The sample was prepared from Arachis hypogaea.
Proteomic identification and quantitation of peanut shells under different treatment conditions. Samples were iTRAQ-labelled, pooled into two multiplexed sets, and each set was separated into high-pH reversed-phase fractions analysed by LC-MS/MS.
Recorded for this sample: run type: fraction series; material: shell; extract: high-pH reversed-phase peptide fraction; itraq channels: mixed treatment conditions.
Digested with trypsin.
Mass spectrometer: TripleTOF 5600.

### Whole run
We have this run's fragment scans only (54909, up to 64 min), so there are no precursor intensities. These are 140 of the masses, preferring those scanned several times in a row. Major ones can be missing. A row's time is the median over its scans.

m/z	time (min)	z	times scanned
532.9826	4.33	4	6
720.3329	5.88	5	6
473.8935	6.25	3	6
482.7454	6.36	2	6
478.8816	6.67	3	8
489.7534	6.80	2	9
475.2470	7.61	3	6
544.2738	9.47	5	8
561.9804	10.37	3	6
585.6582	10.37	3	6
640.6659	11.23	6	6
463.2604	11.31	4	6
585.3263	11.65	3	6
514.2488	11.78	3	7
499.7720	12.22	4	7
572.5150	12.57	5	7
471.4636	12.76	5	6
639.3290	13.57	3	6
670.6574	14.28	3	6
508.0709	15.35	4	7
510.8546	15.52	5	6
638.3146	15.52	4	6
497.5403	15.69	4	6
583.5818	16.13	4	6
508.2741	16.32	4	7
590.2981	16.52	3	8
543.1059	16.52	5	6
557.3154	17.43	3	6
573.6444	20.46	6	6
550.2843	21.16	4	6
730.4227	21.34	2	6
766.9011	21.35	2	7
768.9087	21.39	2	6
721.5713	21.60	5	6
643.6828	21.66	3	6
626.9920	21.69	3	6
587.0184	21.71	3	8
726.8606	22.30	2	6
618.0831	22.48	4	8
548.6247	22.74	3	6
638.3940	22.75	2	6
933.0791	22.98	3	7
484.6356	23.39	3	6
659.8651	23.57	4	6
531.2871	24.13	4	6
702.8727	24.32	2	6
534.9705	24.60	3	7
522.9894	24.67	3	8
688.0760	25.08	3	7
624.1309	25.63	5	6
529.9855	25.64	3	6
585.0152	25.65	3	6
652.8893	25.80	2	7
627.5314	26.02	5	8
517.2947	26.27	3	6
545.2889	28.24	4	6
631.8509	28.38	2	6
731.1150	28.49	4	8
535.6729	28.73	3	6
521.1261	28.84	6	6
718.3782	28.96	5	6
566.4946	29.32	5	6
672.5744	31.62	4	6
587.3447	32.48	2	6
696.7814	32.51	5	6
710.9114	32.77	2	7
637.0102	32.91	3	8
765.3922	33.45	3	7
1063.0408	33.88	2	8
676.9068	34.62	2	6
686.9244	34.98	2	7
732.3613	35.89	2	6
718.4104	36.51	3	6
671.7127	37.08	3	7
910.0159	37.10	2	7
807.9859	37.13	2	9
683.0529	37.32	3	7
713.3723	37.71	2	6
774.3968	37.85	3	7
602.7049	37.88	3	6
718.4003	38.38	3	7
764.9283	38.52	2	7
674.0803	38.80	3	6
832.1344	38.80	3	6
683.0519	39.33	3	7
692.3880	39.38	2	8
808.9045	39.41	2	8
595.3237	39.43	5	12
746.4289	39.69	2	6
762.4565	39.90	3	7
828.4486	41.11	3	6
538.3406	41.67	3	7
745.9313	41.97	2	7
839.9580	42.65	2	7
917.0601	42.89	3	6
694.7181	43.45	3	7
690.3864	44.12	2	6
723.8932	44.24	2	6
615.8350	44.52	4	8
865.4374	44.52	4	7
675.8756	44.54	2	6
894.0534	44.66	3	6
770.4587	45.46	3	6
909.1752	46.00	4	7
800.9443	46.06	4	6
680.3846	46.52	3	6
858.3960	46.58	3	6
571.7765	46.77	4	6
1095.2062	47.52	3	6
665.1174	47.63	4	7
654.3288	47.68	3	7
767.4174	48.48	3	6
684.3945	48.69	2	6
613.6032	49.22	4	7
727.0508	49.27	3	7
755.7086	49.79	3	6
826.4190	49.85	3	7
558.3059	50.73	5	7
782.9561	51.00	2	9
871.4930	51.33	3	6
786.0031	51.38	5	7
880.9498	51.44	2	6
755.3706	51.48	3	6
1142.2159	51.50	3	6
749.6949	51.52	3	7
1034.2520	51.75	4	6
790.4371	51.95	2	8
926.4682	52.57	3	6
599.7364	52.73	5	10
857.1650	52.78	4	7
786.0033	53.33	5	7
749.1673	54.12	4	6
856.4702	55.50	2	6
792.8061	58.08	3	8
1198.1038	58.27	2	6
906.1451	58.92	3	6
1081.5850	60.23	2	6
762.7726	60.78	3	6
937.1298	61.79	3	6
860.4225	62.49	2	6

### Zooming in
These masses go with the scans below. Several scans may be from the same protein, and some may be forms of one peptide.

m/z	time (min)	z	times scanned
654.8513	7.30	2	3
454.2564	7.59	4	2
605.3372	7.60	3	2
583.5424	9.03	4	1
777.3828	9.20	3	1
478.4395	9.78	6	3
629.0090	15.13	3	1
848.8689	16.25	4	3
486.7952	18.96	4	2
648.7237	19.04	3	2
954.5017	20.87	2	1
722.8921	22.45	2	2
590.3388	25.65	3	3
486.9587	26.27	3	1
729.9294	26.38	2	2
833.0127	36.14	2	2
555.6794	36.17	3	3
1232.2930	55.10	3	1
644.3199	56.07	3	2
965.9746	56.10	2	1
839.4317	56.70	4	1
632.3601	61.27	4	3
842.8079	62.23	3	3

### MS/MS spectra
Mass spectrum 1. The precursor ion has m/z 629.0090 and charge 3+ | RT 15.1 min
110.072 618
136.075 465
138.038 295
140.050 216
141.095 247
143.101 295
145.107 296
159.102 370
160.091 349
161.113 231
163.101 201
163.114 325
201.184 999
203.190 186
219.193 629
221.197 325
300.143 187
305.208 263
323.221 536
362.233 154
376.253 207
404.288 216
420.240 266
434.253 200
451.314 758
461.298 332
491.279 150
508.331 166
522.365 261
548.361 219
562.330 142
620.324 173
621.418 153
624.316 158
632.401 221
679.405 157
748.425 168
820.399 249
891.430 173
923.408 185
Candidates, best first:
1. [+304.2054]-DASSEELEVVAK[+304.2054], medium, 80%
Protein: Glucose-6-phosphate 1-dehydrogenase (Ahy_A10g047211, A0A445B1Z1), if the peptide is right
Annotated peaks:
420.240  b1
451.314  y1
491.279  b2
522.365  y2
621.418  y3
923.408  b6

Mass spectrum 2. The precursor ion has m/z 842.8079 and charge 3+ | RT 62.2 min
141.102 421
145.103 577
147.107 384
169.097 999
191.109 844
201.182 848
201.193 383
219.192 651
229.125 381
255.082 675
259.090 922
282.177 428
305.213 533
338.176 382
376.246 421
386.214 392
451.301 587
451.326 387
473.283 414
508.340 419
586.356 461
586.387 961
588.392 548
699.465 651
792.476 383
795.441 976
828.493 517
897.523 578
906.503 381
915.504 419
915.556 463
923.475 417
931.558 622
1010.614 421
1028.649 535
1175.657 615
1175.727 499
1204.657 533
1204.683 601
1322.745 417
Candidates, best first:
1. [+304.2054]-PALIESLFFPALQGETGK[+304.2054], fairly high, 85%
Protein: Tryptophan--tRNA ligase, cytoplasmic (Ahy_B09g095196, A0A444XDK3)
Annotated peaks:
305.213  whole tag
451.326  y1
508.340  y2
586.387  b3
699.465  b4
795.441  y5
897.523  b6-H2O
915.556  b6
1010.614  b7-H2O
1028.649  b7
1204.683  y9
1322.745  b9

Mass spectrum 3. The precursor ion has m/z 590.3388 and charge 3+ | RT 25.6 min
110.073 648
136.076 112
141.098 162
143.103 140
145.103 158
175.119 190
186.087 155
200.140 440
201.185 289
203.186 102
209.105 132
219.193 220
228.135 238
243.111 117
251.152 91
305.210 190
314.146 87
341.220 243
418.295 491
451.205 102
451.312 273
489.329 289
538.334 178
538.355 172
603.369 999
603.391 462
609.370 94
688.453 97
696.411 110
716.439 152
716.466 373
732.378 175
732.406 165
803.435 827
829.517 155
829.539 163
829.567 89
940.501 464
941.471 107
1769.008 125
Candidates, best first:
1. [+304.2054]-LANILHANQLTTR, high, 99%
Protein: Short-chain dehydrogenase TIC 32 (Ahy_B09g100257, A0A444XXC6)
Annotated peaks:
110.073  H immonium
175.119  y1
186.087  internal AN
200.140  internal NI-CO
209.105  internal HA
228.135  internal NI
243.111  internal NQ
251.152  internal LH
305.210  whole tag
314.146  internal ANQ
341.220  internal NIL
418.295  b1
451.205  internal HANQ
489.329  b2
603.369  b3
716.466  b4
732.406  y6
803.435  y7
829.539  b5
940.501  y8

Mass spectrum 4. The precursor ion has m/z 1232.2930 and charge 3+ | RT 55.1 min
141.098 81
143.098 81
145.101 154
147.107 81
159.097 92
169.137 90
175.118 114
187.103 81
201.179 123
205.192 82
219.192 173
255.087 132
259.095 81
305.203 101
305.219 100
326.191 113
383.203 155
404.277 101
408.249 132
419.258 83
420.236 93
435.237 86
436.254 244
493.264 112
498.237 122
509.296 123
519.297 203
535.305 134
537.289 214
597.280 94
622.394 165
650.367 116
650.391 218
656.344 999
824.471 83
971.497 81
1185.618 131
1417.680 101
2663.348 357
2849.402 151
Candidates, best first:
1. [+304.2054]-MTLPVADYFSLVGRPDVAC[+57.0215]LTIVTDGGAAGPAR, fairly high, 90%
Protein: a variant or close relative of Peptidase A1 domain-containing protein (Ahy_A06g028668, A0A445CRD5)
Annotated peaks:
175.118  y1
383.203  y4-NH3
436.254  b1
509.296  a2
519.297  b2-H2O
622.394  a3
650.391  b3
656.344  y8
971.497  y11
1185.618  y13
2663.348  y26
2849.402  y28

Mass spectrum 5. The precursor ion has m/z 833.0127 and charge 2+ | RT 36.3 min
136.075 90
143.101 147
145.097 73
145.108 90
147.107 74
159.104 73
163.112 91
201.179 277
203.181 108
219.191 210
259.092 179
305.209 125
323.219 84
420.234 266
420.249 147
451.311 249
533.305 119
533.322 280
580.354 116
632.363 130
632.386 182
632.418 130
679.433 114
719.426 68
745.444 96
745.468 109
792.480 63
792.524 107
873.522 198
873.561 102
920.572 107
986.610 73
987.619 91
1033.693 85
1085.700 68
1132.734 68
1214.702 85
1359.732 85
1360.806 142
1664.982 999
Candidates, best first:
1. [+304.2054]-DLVLQLVEK[+304.2054], high, 99%
Protein: Transmembrane protein (Ahy_A03g010258, A0A445DLS6)
Annotated peaks:
305.209  whole tag
420.234  b1
451.311  y1
533.322  b2
580.354  y2
632.386  b3
679.433  y3
745.468  b4
792.524  y4
873.522  b5
920.572  y5
986.610  b6
987.619  b6+i
1085.700  b7
1132.734  y7
1214.702  b8

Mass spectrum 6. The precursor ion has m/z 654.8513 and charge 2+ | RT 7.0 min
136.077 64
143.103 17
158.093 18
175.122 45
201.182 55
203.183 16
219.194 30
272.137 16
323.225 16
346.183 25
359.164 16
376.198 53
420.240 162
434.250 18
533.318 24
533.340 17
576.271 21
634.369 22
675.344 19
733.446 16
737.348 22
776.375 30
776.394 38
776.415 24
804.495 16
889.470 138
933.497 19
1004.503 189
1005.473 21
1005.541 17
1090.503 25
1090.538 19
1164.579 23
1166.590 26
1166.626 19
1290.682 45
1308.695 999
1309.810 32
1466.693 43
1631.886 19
Candidates, best first:
1. [+304.2054]-DITVAESNR, high, 99%
Protein: Alpha/beta hydrolase fold-3 domain-containing protein (Ahy_A08g040595, A0A445BZP8)
Annotated peaks:
158.093  y1-NH3
175.122  y1
272.137  y2-NH3
359.164  y3-NH3
376.198  y3
420.240  b1
533.318  b2
576.271  y5
634.369  b3
675.344  y6
733.446  b4
776.394  y7
889.470  y8

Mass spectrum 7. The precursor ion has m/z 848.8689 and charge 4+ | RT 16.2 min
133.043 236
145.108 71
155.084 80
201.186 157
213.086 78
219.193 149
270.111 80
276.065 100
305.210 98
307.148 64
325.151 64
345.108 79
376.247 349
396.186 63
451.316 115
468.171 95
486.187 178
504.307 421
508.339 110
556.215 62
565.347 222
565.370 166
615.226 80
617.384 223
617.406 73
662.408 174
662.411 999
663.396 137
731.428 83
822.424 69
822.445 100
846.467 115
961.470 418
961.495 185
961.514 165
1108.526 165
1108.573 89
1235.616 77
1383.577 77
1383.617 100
Candidates, best first:
1. [+304.2054]-AQLNDDFC[+57.0215]DC[+57.0215]PDGTDEPGTSAC[+57.0215]PGGK[+304.2054], high, 99%
Protein: Glucosidase 2 subunit beta (Ahy_A04g020317, A0A445DHF7)
Annotated peaks:
133.043  C(cam) immonium
213.086  internal PD
276.065  internal C[+57.0215]D
305.210  whole tag
376.247  b1
451.316  y1
504.307  b2
508.339  y2
565.370  y3
615.226  internal PDGTDE
617.384  b3
662.411  y4
731.428  b4
822.445  y5
846.467  b5
961.495  b6
1108.573  b7
1235.616  y10
1383.617  b9

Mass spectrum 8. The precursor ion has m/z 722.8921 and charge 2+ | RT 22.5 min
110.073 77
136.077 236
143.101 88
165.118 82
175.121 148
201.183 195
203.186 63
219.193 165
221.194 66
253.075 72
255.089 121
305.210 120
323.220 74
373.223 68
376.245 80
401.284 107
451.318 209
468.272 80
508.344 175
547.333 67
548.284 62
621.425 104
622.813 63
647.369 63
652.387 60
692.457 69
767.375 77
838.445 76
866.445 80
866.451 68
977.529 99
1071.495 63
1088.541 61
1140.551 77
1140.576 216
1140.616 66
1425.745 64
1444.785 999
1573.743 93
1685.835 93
Candidates, best first:
1. [+304.2054]-YSSSVTDLIR, low, 40%
Protein: non-specific serine/threonine protein kinase (Ahy_B08g090914, A0A444Y0U7), if the peptide is right
Annotated peaks:
136.077  Y immonium
175.121  y1
305.210  whole tag
401.284  y3
468.272  b1
977.529  y9

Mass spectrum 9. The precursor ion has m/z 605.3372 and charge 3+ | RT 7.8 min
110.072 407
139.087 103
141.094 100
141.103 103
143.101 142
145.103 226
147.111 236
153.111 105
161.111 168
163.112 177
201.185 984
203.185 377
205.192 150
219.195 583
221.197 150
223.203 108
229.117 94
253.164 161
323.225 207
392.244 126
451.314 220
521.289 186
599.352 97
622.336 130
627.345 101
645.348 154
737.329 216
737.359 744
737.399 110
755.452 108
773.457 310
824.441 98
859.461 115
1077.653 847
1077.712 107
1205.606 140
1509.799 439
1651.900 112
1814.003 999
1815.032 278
Candidates, best first:
1. [+304.2054]-SETDLRVEEK[+304.2054], high, 99%
Protein: Glucosidase 2 subunit beta (Ahy_A04g020317, A0A445DHF7)
Annotated peaks:
392.244  b1
451.314  y1
521.289  b2
622.336  b3
737.359  b4
1077.653  y6
1814.003  precursor

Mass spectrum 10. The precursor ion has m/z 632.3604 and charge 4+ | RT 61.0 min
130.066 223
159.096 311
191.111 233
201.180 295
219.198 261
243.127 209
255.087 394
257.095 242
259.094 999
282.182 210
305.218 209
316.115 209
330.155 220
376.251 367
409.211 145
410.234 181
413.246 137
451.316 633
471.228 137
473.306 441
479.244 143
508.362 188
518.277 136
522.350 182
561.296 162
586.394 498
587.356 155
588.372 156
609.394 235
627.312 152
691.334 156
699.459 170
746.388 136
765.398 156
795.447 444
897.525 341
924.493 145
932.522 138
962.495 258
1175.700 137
The same neutral mass as scan 2, at another charge. Shared peaks include scan 2's b3, b4, y1 and y5.
Candidates, best first:
1. [+304.2054]-PALIESLFFPALQGETGK[+304.2054], medium, 80%
Protein: Tryptophan--tRNA ligase, cytoplasmic (Ahy_B09g095196, A0A444XDK3), if the peptide is right
Annotated peaks:
282.182  internal PAL
451.316  y1
473.306  b2
586.394  b3
609.394  y3
699.459  b4
795.447  y5
897.525  b6-H2O
1175.700  b8

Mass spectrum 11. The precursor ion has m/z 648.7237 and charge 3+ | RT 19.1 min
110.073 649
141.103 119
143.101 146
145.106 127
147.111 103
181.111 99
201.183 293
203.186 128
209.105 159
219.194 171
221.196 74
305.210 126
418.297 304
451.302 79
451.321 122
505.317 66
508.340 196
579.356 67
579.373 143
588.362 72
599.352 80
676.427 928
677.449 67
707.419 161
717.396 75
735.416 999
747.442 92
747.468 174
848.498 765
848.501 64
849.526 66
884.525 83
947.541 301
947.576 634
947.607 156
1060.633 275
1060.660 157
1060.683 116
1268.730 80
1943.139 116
Candidates, best first:
1. [+304.2054]-LSTEIVIHAPAGK[+304.2054], high, 99%
Protein: Bet v I/Major latex protein domain-containing protein (Ahy_B08g090119, A0A444XZK9)
Annotated peaks:
110.073  H immonium
209.105  internal HA
305.210  whole tag
418.297  b1
451.321  y1
508.340  y2
579.373  y3
588.362  b3-H2O
599.352  b8^2
676.427  y4
707.419  a4
717.396  b4-H2O
735.416  b4
747.442  b12^2
747.468  y5
848.501  b5
884.525  y6
947.576  b6
1060.660  b7
1268.730  b9

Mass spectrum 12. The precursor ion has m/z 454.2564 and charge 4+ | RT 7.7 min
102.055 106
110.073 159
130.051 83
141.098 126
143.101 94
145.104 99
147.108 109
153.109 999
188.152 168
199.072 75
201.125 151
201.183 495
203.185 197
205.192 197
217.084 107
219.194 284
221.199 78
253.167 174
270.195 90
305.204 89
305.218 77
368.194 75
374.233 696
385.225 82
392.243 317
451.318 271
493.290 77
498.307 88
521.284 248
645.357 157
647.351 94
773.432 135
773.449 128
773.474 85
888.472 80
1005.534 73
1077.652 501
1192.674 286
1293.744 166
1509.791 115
Same neutral mass as scan 9, in a different charge state and at about the same time. Shared peaks include that scan's b1, b2, y1 and y6.
Candidates, best first:
1. [+304.2054]-SETDLRVEEK[+304.2054], high, 98%
Protein: Glucosidase 2 subunit beta (Ahy_A04g020317, A0A445DHF7)
Annotated peaks:
102.055  E immonium
392.243  b1
451.318  y1
493.290  a2
521.284  b2
1077.652  y6
1192.674  y7

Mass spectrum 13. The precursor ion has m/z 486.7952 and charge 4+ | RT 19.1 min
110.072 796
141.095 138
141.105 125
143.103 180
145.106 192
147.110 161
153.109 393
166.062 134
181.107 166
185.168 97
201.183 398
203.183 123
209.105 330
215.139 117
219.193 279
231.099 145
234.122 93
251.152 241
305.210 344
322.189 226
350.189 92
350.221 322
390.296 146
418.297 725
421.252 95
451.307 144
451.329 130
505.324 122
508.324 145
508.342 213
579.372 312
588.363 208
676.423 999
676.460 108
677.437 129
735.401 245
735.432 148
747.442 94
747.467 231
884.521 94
The same neutral mass as scan 11, in a different charge state and at about the same time. Recurring here: scan 11's b1, b4, b12^2, y2, y3, y4, y5 and y6.
Candidates, best first:
1. [+304.2054]-LSTEIVIHAPAGK[+304.2054], high, 99%
Protein: Bet v I/Major latex protein domain-containing protein (Ahy_B08g090119, A0A444XZK9)
Annotated peaks:
110.072  H immonium
181.107  internal HA-CO
209.105  internal HA
231.099  internal TE
251.152  internal IH
322.189  internal IHA
350.221  internal VIH
390.296  a1
418.297  b1
505.324  b2
508.342  y2
579.372  y3
588.363  b3-H2O
676.423  y4
735.432  b4
747.442  b12^2
747.467  y5
884.521  y6

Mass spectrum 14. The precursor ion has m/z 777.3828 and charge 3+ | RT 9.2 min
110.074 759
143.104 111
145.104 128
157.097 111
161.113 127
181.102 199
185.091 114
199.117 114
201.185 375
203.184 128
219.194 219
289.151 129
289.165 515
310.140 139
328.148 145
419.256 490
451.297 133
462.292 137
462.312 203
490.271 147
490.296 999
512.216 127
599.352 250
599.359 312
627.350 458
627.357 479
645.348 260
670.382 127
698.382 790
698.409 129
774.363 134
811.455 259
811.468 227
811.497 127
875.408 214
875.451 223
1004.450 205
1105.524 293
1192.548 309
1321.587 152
Candidates, best first:
1. [+304.2054]-NAHALPTESTETEQIDGGR, high, 99%
Protein: Uncharacterized protein (Ahy_A04g020860, A0A445DJ09)
Annotated peaks:
110.074  H immonium
289.165  y3
310.140  internal PTE-H2O
328.148  internal PTE
419.256  b1
462.292  a2
490.296  b2
599.359  a3
627.350  b3
698.382  b4
774.363  y7
811.468  b5
875.408  y8
1004.450  y9
1105.524  y10
1192.548  y11
1321.587  y12

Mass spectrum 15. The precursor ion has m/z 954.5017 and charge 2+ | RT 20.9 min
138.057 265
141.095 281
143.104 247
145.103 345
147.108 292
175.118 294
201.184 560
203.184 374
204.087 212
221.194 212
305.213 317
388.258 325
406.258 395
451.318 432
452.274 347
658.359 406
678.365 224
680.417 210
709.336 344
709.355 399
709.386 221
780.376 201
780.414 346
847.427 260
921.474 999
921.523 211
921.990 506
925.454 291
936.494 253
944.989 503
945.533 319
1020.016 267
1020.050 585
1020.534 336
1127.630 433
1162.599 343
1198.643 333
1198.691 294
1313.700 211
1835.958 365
Candidates, best first:
1. [+304.2054]-TSTDAPLASTPVWTR selected as M+1, fairly high, 90%
Protein: 2-phosphoglycerate kinase (Ahy_B03g067404, A0A445A6Q3)
Annotated peaks:
175.118  y1
305.213  whole tag
406.258  b1
658.359  y5
709.355  b4
780.414  b5
944.989  precursor-H2O^2
1127.630  y10
1198.643  y11
1313.700  y12

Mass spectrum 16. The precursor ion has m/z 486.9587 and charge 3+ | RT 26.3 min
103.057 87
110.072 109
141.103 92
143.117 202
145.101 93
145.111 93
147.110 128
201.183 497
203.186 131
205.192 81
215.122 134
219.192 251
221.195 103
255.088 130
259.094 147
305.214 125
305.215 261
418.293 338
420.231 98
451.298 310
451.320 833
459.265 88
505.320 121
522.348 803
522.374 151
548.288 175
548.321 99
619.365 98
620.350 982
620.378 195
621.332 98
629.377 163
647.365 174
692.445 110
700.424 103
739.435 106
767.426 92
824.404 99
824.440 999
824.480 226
Candidates, best first:
1. [+304.2054]-ISDFGLAK[+304.2054], low, 50%
2. [+304.2054]-LSDFGLAK[+304.2054], low, 50%
Leucine and isoleucine cannot be told apart here.
Protein: a variant or close relative of non-specific serine/threonine protein kinase (Ahy_A10g050979, A0A445BB36)
Annotated peaks, assuming the first:
418.293  b1
451.320  y1
505.320  b2
522.348  y2
620.350  b3
692.445  y4
767.426  b4
824.440  b5

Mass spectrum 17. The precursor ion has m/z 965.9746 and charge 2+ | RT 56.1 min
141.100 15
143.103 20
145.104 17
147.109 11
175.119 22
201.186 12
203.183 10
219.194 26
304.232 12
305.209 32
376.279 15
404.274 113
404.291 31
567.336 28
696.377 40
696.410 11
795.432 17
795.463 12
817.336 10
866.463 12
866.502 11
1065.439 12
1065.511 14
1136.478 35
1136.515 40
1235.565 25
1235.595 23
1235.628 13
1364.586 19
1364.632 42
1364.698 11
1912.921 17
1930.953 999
Candidates, best first:
1. [+304.2054]-VYEVATFYSMFNR, high, 99%
Protein: Large ribosomal subunit protein uL30 N-terminal eukaryotes domain-containing protein (Ahy_A08g038701, A0A445BU40)
Annotated peaks:
175.119  y1
376.279  a1
404.274  b1
567.336  b2
696.377  b3
795.463  b4
866.502  b5
1136.515  y9
1235.595  y10
1364.632  y11
1364.698  b9
1930.953  precursor

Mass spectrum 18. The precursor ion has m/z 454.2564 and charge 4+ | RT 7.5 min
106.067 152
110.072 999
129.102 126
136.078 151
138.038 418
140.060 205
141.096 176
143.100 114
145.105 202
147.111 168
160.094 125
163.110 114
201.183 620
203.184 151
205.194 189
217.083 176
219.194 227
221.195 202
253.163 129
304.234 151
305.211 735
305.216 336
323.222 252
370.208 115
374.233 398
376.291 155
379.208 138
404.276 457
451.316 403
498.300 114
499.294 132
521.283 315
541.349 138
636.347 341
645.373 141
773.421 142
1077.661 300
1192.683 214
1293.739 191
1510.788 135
The same precursor as scan 12 and at about the same time. The peaks in common include that scan's b2, y1, y6 and y7.
Candidates, best first:
1. [+304.2054]-SETDLRVEEK[+304.2054], fairly high, 90%
Protein: Glucosidase 2 subunit beta (Ahy_A04g020317, A0A445DHF7)
Annotated peaks:
305.211  whole tag
451.316  y1
521.283  b2
1077.661  y6
1192.683  y7
1293.739  y8

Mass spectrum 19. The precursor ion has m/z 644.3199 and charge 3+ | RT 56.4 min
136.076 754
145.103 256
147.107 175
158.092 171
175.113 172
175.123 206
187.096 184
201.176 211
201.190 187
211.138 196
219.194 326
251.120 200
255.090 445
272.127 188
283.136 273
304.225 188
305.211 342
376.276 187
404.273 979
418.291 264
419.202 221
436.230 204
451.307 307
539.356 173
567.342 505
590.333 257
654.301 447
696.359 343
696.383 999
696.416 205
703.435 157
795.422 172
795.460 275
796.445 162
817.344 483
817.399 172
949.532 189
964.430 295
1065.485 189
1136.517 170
Same neutral mass as scan 17, in a different charge state and at about the same time. The peaks in common include that scan's b1, b2, b3, b4 and y9.
Candidates, best first:
1. [+304.2054]-VYEVATFYSMFNR, high, 99%
Protein: Large ribosomal subunit protein uL30 N-terminal eukaryotes domain-containing protein (Ahy_A08g038701, A0A445BU40)
Annotated peaks:
136.076  Y immonium
158.092  y1-NH3
305.211  whole tag
404.273  b1
419.202  y3-NH3
436.230  y3
539.356  a2
567.342  b2
654.301  y5
696.383  b3
795.460  b4
949.532  b6-H2O
964.430  y7
1065.485  y8
1136.517  y9

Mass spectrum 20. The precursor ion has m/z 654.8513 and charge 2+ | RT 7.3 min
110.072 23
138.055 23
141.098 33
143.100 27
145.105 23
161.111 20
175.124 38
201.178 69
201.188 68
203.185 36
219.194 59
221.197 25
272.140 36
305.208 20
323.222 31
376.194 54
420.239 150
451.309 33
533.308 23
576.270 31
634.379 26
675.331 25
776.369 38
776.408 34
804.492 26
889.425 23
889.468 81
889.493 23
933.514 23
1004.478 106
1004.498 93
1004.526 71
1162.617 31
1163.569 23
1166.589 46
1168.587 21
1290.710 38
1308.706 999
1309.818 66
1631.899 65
The same precursor as scan 6 and at about the same time. Shared peaks include scan 6's b1, b3, y3, y5, y6 and y8.
Candidates, best first:
1. [+304.2054]-DITVAESNR, high, 99%
Protein: Alpha/beta hydrolase fold-3 domain-containing protein (Ahy_A08g040595, A0A445BZP8)
Annotated peaks:
272.140  y2-NH3
376.194  y3
420.239  b1
576.270  y5
634.379  b3
675.331  y6
889.468  y8
933.514  b6
1308.706  precursor

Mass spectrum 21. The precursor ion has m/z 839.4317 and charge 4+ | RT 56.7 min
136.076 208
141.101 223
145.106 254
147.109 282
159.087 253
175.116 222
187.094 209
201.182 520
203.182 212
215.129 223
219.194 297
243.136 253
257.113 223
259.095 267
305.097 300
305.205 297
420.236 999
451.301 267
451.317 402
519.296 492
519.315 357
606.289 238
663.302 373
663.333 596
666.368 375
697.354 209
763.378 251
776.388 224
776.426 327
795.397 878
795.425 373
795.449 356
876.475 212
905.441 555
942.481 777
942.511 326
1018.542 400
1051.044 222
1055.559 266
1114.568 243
Candidates, best first:
1. [+304.2054]-DVFEFLAQASQLRPDSQVLEIGC[+57.0215]GTLR selected as M+1, fairly high, 85%
Protein: Methyltransferase type 12 domain-containing protein (Ahy_A02g005425, A0A445E6P5)
Annotated peaks:
175.116  y1
215.129  y4-NH3^2
420.236  b1
519.315  b2
606.289  y5
663.333  y6
666.368  b3
776.388  y7
795.425  b4
905.441  y8
942.481  b5
1018.542  y9
1055.559  b6
1114.568  y20^2

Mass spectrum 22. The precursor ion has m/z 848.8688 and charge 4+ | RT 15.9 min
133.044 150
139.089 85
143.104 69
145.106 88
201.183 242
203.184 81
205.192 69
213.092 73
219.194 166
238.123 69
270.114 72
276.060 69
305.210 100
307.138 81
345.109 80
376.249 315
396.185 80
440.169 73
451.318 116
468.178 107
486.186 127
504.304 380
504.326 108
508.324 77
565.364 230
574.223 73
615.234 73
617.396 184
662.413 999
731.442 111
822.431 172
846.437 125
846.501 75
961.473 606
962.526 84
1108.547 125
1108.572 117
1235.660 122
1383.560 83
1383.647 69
The same precursor as scan 7 and at about the same time. Shared peaks include scan 7's b2, b3, b4, b6, y1, y3, y4 and y5.
Candidates, best first:
1. [+304.2054]-AQLNDDFC[+57.0215]DC[+57.0215]PDGTDEPGTSAC[+57.0215]PGGK[+304.2054], fairly high, 90%
Protein: Glucosidase 2 subunit beta (Ahy_A04g020317, A0A445DHF7)
Annotated peaks:
133.044  C(cam) immonium
305.210  whole tag
376.249  b1
451.318  y1
486.186  internal PDGTD
504.304  b2
565.364  y3
617.396  b3
662.413  y4
731.442  b4
822.431  y5
961.473  b6
1108.547  b7
1235.660  y10

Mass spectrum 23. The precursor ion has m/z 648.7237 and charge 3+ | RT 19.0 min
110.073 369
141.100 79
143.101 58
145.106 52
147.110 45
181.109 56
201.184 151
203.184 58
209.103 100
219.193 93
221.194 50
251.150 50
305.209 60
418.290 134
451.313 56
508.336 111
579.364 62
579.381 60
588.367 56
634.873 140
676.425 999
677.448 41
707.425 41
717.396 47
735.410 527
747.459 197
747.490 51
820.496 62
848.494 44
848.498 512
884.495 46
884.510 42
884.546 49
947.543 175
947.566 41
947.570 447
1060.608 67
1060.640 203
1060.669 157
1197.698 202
Same precursor as scan 11 and at about the same time. The peaks in common include scan 11's b6, b7, y1, y2, y3, y4, y5 and y6.
Candidates, best first:
1. [+304.2054]-LSTEIVIHAPAGK[+304.2054], high, 99%
Protein: Bet v I/Major latex protein domain-containing protein (Ahy_B08g090119, A0A444XZK9)
Annotated peaks:
110.073  H immonium
209.103  internal HA
251.150  internal IH
305.209  whole tag
418.290  b1
451.313  y1
508.336  y2
579.381  y3
588.367  b3-H2O
634.873  b9^2
676.425  y4
717.396  b4-H2O
735.410  b4
747.459  y5
820.496  a5
848.498  b5
884.510  y6
947.570  b6
1060.669  b7
1197.698  b8

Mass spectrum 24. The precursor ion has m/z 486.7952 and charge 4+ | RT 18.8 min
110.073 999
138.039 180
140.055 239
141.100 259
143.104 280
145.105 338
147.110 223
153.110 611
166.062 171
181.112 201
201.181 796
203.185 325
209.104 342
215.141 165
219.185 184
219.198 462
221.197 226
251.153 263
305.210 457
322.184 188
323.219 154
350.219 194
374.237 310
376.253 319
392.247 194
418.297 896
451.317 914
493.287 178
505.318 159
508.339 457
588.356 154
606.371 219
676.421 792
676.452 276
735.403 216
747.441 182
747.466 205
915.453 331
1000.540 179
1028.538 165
Same precursor as scan 13 and at about the same time. Shared peaks include that scan's b1, b12^2, y2, y4 and y5.
Candidates, best first:
1. [+304.2054]-LSTEIVIHAPAGK[+304.2054], high, 99%
Protein: Bet v I/Major latex protein domain-containing protein (Ahy_B08g090119, A0A444XZK9)
Annotated peaks:
110.073  H immonium
305.210  whole tag
322.184  internal IHA
350.219  internal VIH
374.237  y5^2
418.297  b1
451.317  y1
508.339  y2
588.356  b3-H2O
606.371  b3
676.421  y4
747.441  b12^2
747.466  y5

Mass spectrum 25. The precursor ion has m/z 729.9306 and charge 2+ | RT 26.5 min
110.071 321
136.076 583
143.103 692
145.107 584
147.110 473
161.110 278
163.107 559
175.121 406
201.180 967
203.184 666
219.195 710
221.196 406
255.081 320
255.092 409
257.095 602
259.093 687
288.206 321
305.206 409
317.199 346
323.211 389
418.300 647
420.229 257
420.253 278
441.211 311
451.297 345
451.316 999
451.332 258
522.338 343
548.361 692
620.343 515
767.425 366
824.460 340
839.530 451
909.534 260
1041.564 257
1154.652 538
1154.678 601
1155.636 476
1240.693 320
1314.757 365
Candidates, best first:
1. [+304.2054]-ISDFGLAK[+304.2054], low, 50%
2. [+304.2054]-LSDFGLAK[+304.2054], low, 50%
Leucine and isoleucine cannot be told apart here.
Protein: a variant or close relative of non-specific serine/threonine protein kinase (Ahy_A10g050979, A0A445BB36)
Annotated peaks, assuming the first:
418.300  b1
451.316  y1
620.343  b3
767.425  b4
824.460  b5
839.530  y5

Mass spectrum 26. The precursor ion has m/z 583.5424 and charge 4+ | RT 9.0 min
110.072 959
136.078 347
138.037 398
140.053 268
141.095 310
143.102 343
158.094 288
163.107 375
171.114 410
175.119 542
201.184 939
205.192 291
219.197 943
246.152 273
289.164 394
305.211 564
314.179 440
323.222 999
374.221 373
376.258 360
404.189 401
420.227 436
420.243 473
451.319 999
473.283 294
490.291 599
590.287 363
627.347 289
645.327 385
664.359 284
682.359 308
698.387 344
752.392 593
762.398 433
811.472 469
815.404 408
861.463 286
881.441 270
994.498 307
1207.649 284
Candidates, best first:
1. [+304.2054]-NAHALPTESTETEQIDGGR selected as M+1, fairly high, 90%
Protein: Uncharacterized protein (Ahy_A04g020860, A0A445DJ09)
Annotated peaks:
110.072  H immonium
158.094  y1-NH3
175.119  y1
289.164  y3
305.211  whole tag
314.179  b3^2
404.189  y4
490.291  b2
627.347  b3
645.327  y6
698.387  b4
811.472  b5

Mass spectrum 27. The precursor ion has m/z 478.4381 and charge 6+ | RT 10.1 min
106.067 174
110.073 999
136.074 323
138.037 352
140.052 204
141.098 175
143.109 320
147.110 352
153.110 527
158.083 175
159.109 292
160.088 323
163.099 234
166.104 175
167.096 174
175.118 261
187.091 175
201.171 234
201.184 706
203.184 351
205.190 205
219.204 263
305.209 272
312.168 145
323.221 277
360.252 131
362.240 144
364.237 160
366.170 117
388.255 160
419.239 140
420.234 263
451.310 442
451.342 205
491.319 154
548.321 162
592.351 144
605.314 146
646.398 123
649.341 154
Candidates, best first: no reliable match

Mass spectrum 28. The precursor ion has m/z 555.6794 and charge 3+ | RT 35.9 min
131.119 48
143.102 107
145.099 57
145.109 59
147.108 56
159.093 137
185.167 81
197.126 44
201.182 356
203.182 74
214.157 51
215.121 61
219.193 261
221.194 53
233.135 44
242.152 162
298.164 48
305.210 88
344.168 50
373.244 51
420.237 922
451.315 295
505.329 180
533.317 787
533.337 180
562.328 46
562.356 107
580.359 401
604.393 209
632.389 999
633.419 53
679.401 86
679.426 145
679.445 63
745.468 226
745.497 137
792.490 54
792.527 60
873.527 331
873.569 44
Same neutral mass as scan 5, in a different charge state and at about the same time. Shared peaks include that scan's b1, b2, b3, b4, b5, y1, y2 and y3.
Candidates, best first:
1. [+304.2054]-DLVLQLVEK[+304.2054], high, 99%
Protein: Transmembrane protein (Ahy_A03g010258, A0A445DLS6)
Annotated peaks:
305.210  whole tag
420.237  b1
451.315  y1
505.329  a2
533.317  b2
562.356  y2-H2O
580.359  y2
604.393  a3
632.389  b3
679.426  y3
745.468  b4
873.527  b5

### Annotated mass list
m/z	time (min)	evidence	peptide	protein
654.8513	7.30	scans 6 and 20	[+304.2054]-DITVAESNR	Alpha/beta hydrolase fold-3 domain-containing protein (A0A445BZP8)
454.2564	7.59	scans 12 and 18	[+304.2054]-SETDLRVEEK[+304.2054]	Glucosidase 2 subunit beta (A0A445DHF7)
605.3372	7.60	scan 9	[+304.2054]-SETDLRVEEK[+304.2054]	Glucosidase 2 subunit beta (A0A445DHF7)
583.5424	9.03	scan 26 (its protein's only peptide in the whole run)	[+304.2054]-NAHALPTESTETEQIDGGR selected as M+1	Uncharacterized protein (A0A445DJ09) (rests on one peptide)
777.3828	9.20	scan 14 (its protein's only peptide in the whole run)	[+304.2054]-NAHALPTESTETEQIDGGR	Uncharacterized protein (A0A445DJ09) (rests on one peptide)
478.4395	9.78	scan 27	unknown	-
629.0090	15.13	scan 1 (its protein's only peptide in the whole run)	[+304.2054]-DASSEELEVVAK[+304.2054] (uncertain)	Glucose-6-phosphate 1-dehydrogenase (A0A445B1Z1), if the peptide is right (rests on one peptide)
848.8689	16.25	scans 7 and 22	[+304.2054]-AQLNDDFC[+57.0215]DC[+57.0215]PDGTDEPGTSAC[+57.0215]PGGK[+304.2054]	Glucosidase 2 subunit beta (A0A445DHF7)
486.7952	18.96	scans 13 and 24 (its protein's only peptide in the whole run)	[+304.2054]-LSTEIVIHAPAGK[+304.2054]	Bet v I/Major latex protein domain-containing protein (A0A444XZK9) (rests on one peptide)
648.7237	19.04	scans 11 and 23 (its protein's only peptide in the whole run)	[+304.2054]-LSTEIVIHAPAGK[+304.2054]	Bet v I/Major latex protein domain-containing protein (A0A444XZK9) (rests on one peptide)
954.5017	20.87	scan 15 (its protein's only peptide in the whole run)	[+304.2054]-TSTDAPLASTPVWTR selected as M+1	2-phosphoglycerate kinase (A0A445A6Q3) (rests on one peptide)
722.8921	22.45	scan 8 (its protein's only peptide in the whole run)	[+304.2054]-YSSSVTDLIR (only a guess)	non-specific serine/threonine protein kinase (A0A444Y0U7), if the peptide is right (rests on one peptide)
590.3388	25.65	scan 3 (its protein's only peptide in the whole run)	[+304.2054]-LANILHANQLTTR	Short-chain dehydrogenase TIC 32 (A0A444XXC6) (rests on one peptide)
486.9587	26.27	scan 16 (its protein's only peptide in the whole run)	[+304.2054]-ISDFGLAK[+304.2054] (I or L uncertain)	a variant or close relative of non-specific serine/threonine protein kinase (A0A445BB36) (rests on one peptide)
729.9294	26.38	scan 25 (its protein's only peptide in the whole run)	[+304.2054]-ISDFGLAK[+304.2054] (I or L uncertain)	a variant or close relative of non-specific serine/threonine protein kinase (A0A445BB36) (rests on one peptide)
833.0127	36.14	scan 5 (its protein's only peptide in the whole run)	[+304.2054]-DLVLQLVEK[+304.2054]	Transmembrane protein (A0A445DLS6) (rests on one peptide)
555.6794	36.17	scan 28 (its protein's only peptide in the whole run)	[+304.2054]-DLVLQLVEK[+304.2054]	Transmembrane protein (A0A445DLS6) (rests on one peptide)
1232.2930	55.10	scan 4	[+304.2054]-MTLPVADYFSLVGRPDVAC[+57.0215]LTIVTDGGAAGPAR	a variant or close relative of Peptidase A1 domain-containing protein (A0A445CRD5)
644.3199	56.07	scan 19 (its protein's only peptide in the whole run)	[+304.2054]-VYEVATFYSMFNR	Large ribosomal subunit protein uL30 N-terminal eukaryotes domain-containing protein (A0A445BU40) (rests on one peptide)
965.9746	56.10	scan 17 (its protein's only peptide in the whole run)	[+304.2054]-VYEVATFYSMFNR	Large ribosomal subunit protein uL30 N-terminal eukaryotes domain-containing protein (A0A445BU40) (rests on one peptide)
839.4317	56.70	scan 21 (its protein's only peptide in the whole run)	[+304.2054]-DVFEFLAQASQLRPDSQVLEIGC[+57.0215]GTLR selected as M+1	Methyltransferase type 12 domain-containing protein (A0A445E6P5) (rests on one peptide)
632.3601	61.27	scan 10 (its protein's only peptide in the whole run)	[+304.2054]-PALIESLFFPALQGETGK[+304.2054] (uncertain)	Tryptophan--tRNA ligase, cytoplasmic (A0A444XDK3), if the peptide is right (rests on one peptide)
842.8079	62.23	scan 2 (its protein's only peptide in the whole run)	[+304.2054]-PALIESLFFPALQGETGK[+304.2054]	Tryptophan--tRNA ligase, cytoplasmic (A0A444XDK3) (rests on one peptide)

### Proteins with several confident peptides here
- Scans 7, 9, 12, 18 and 22: 2 peptides of Glucosidase 2 subunit beta (Ahy_A04g020317, A0A445DHF7). These scans cover residues 63-88 and 297-306 of its 620 residues.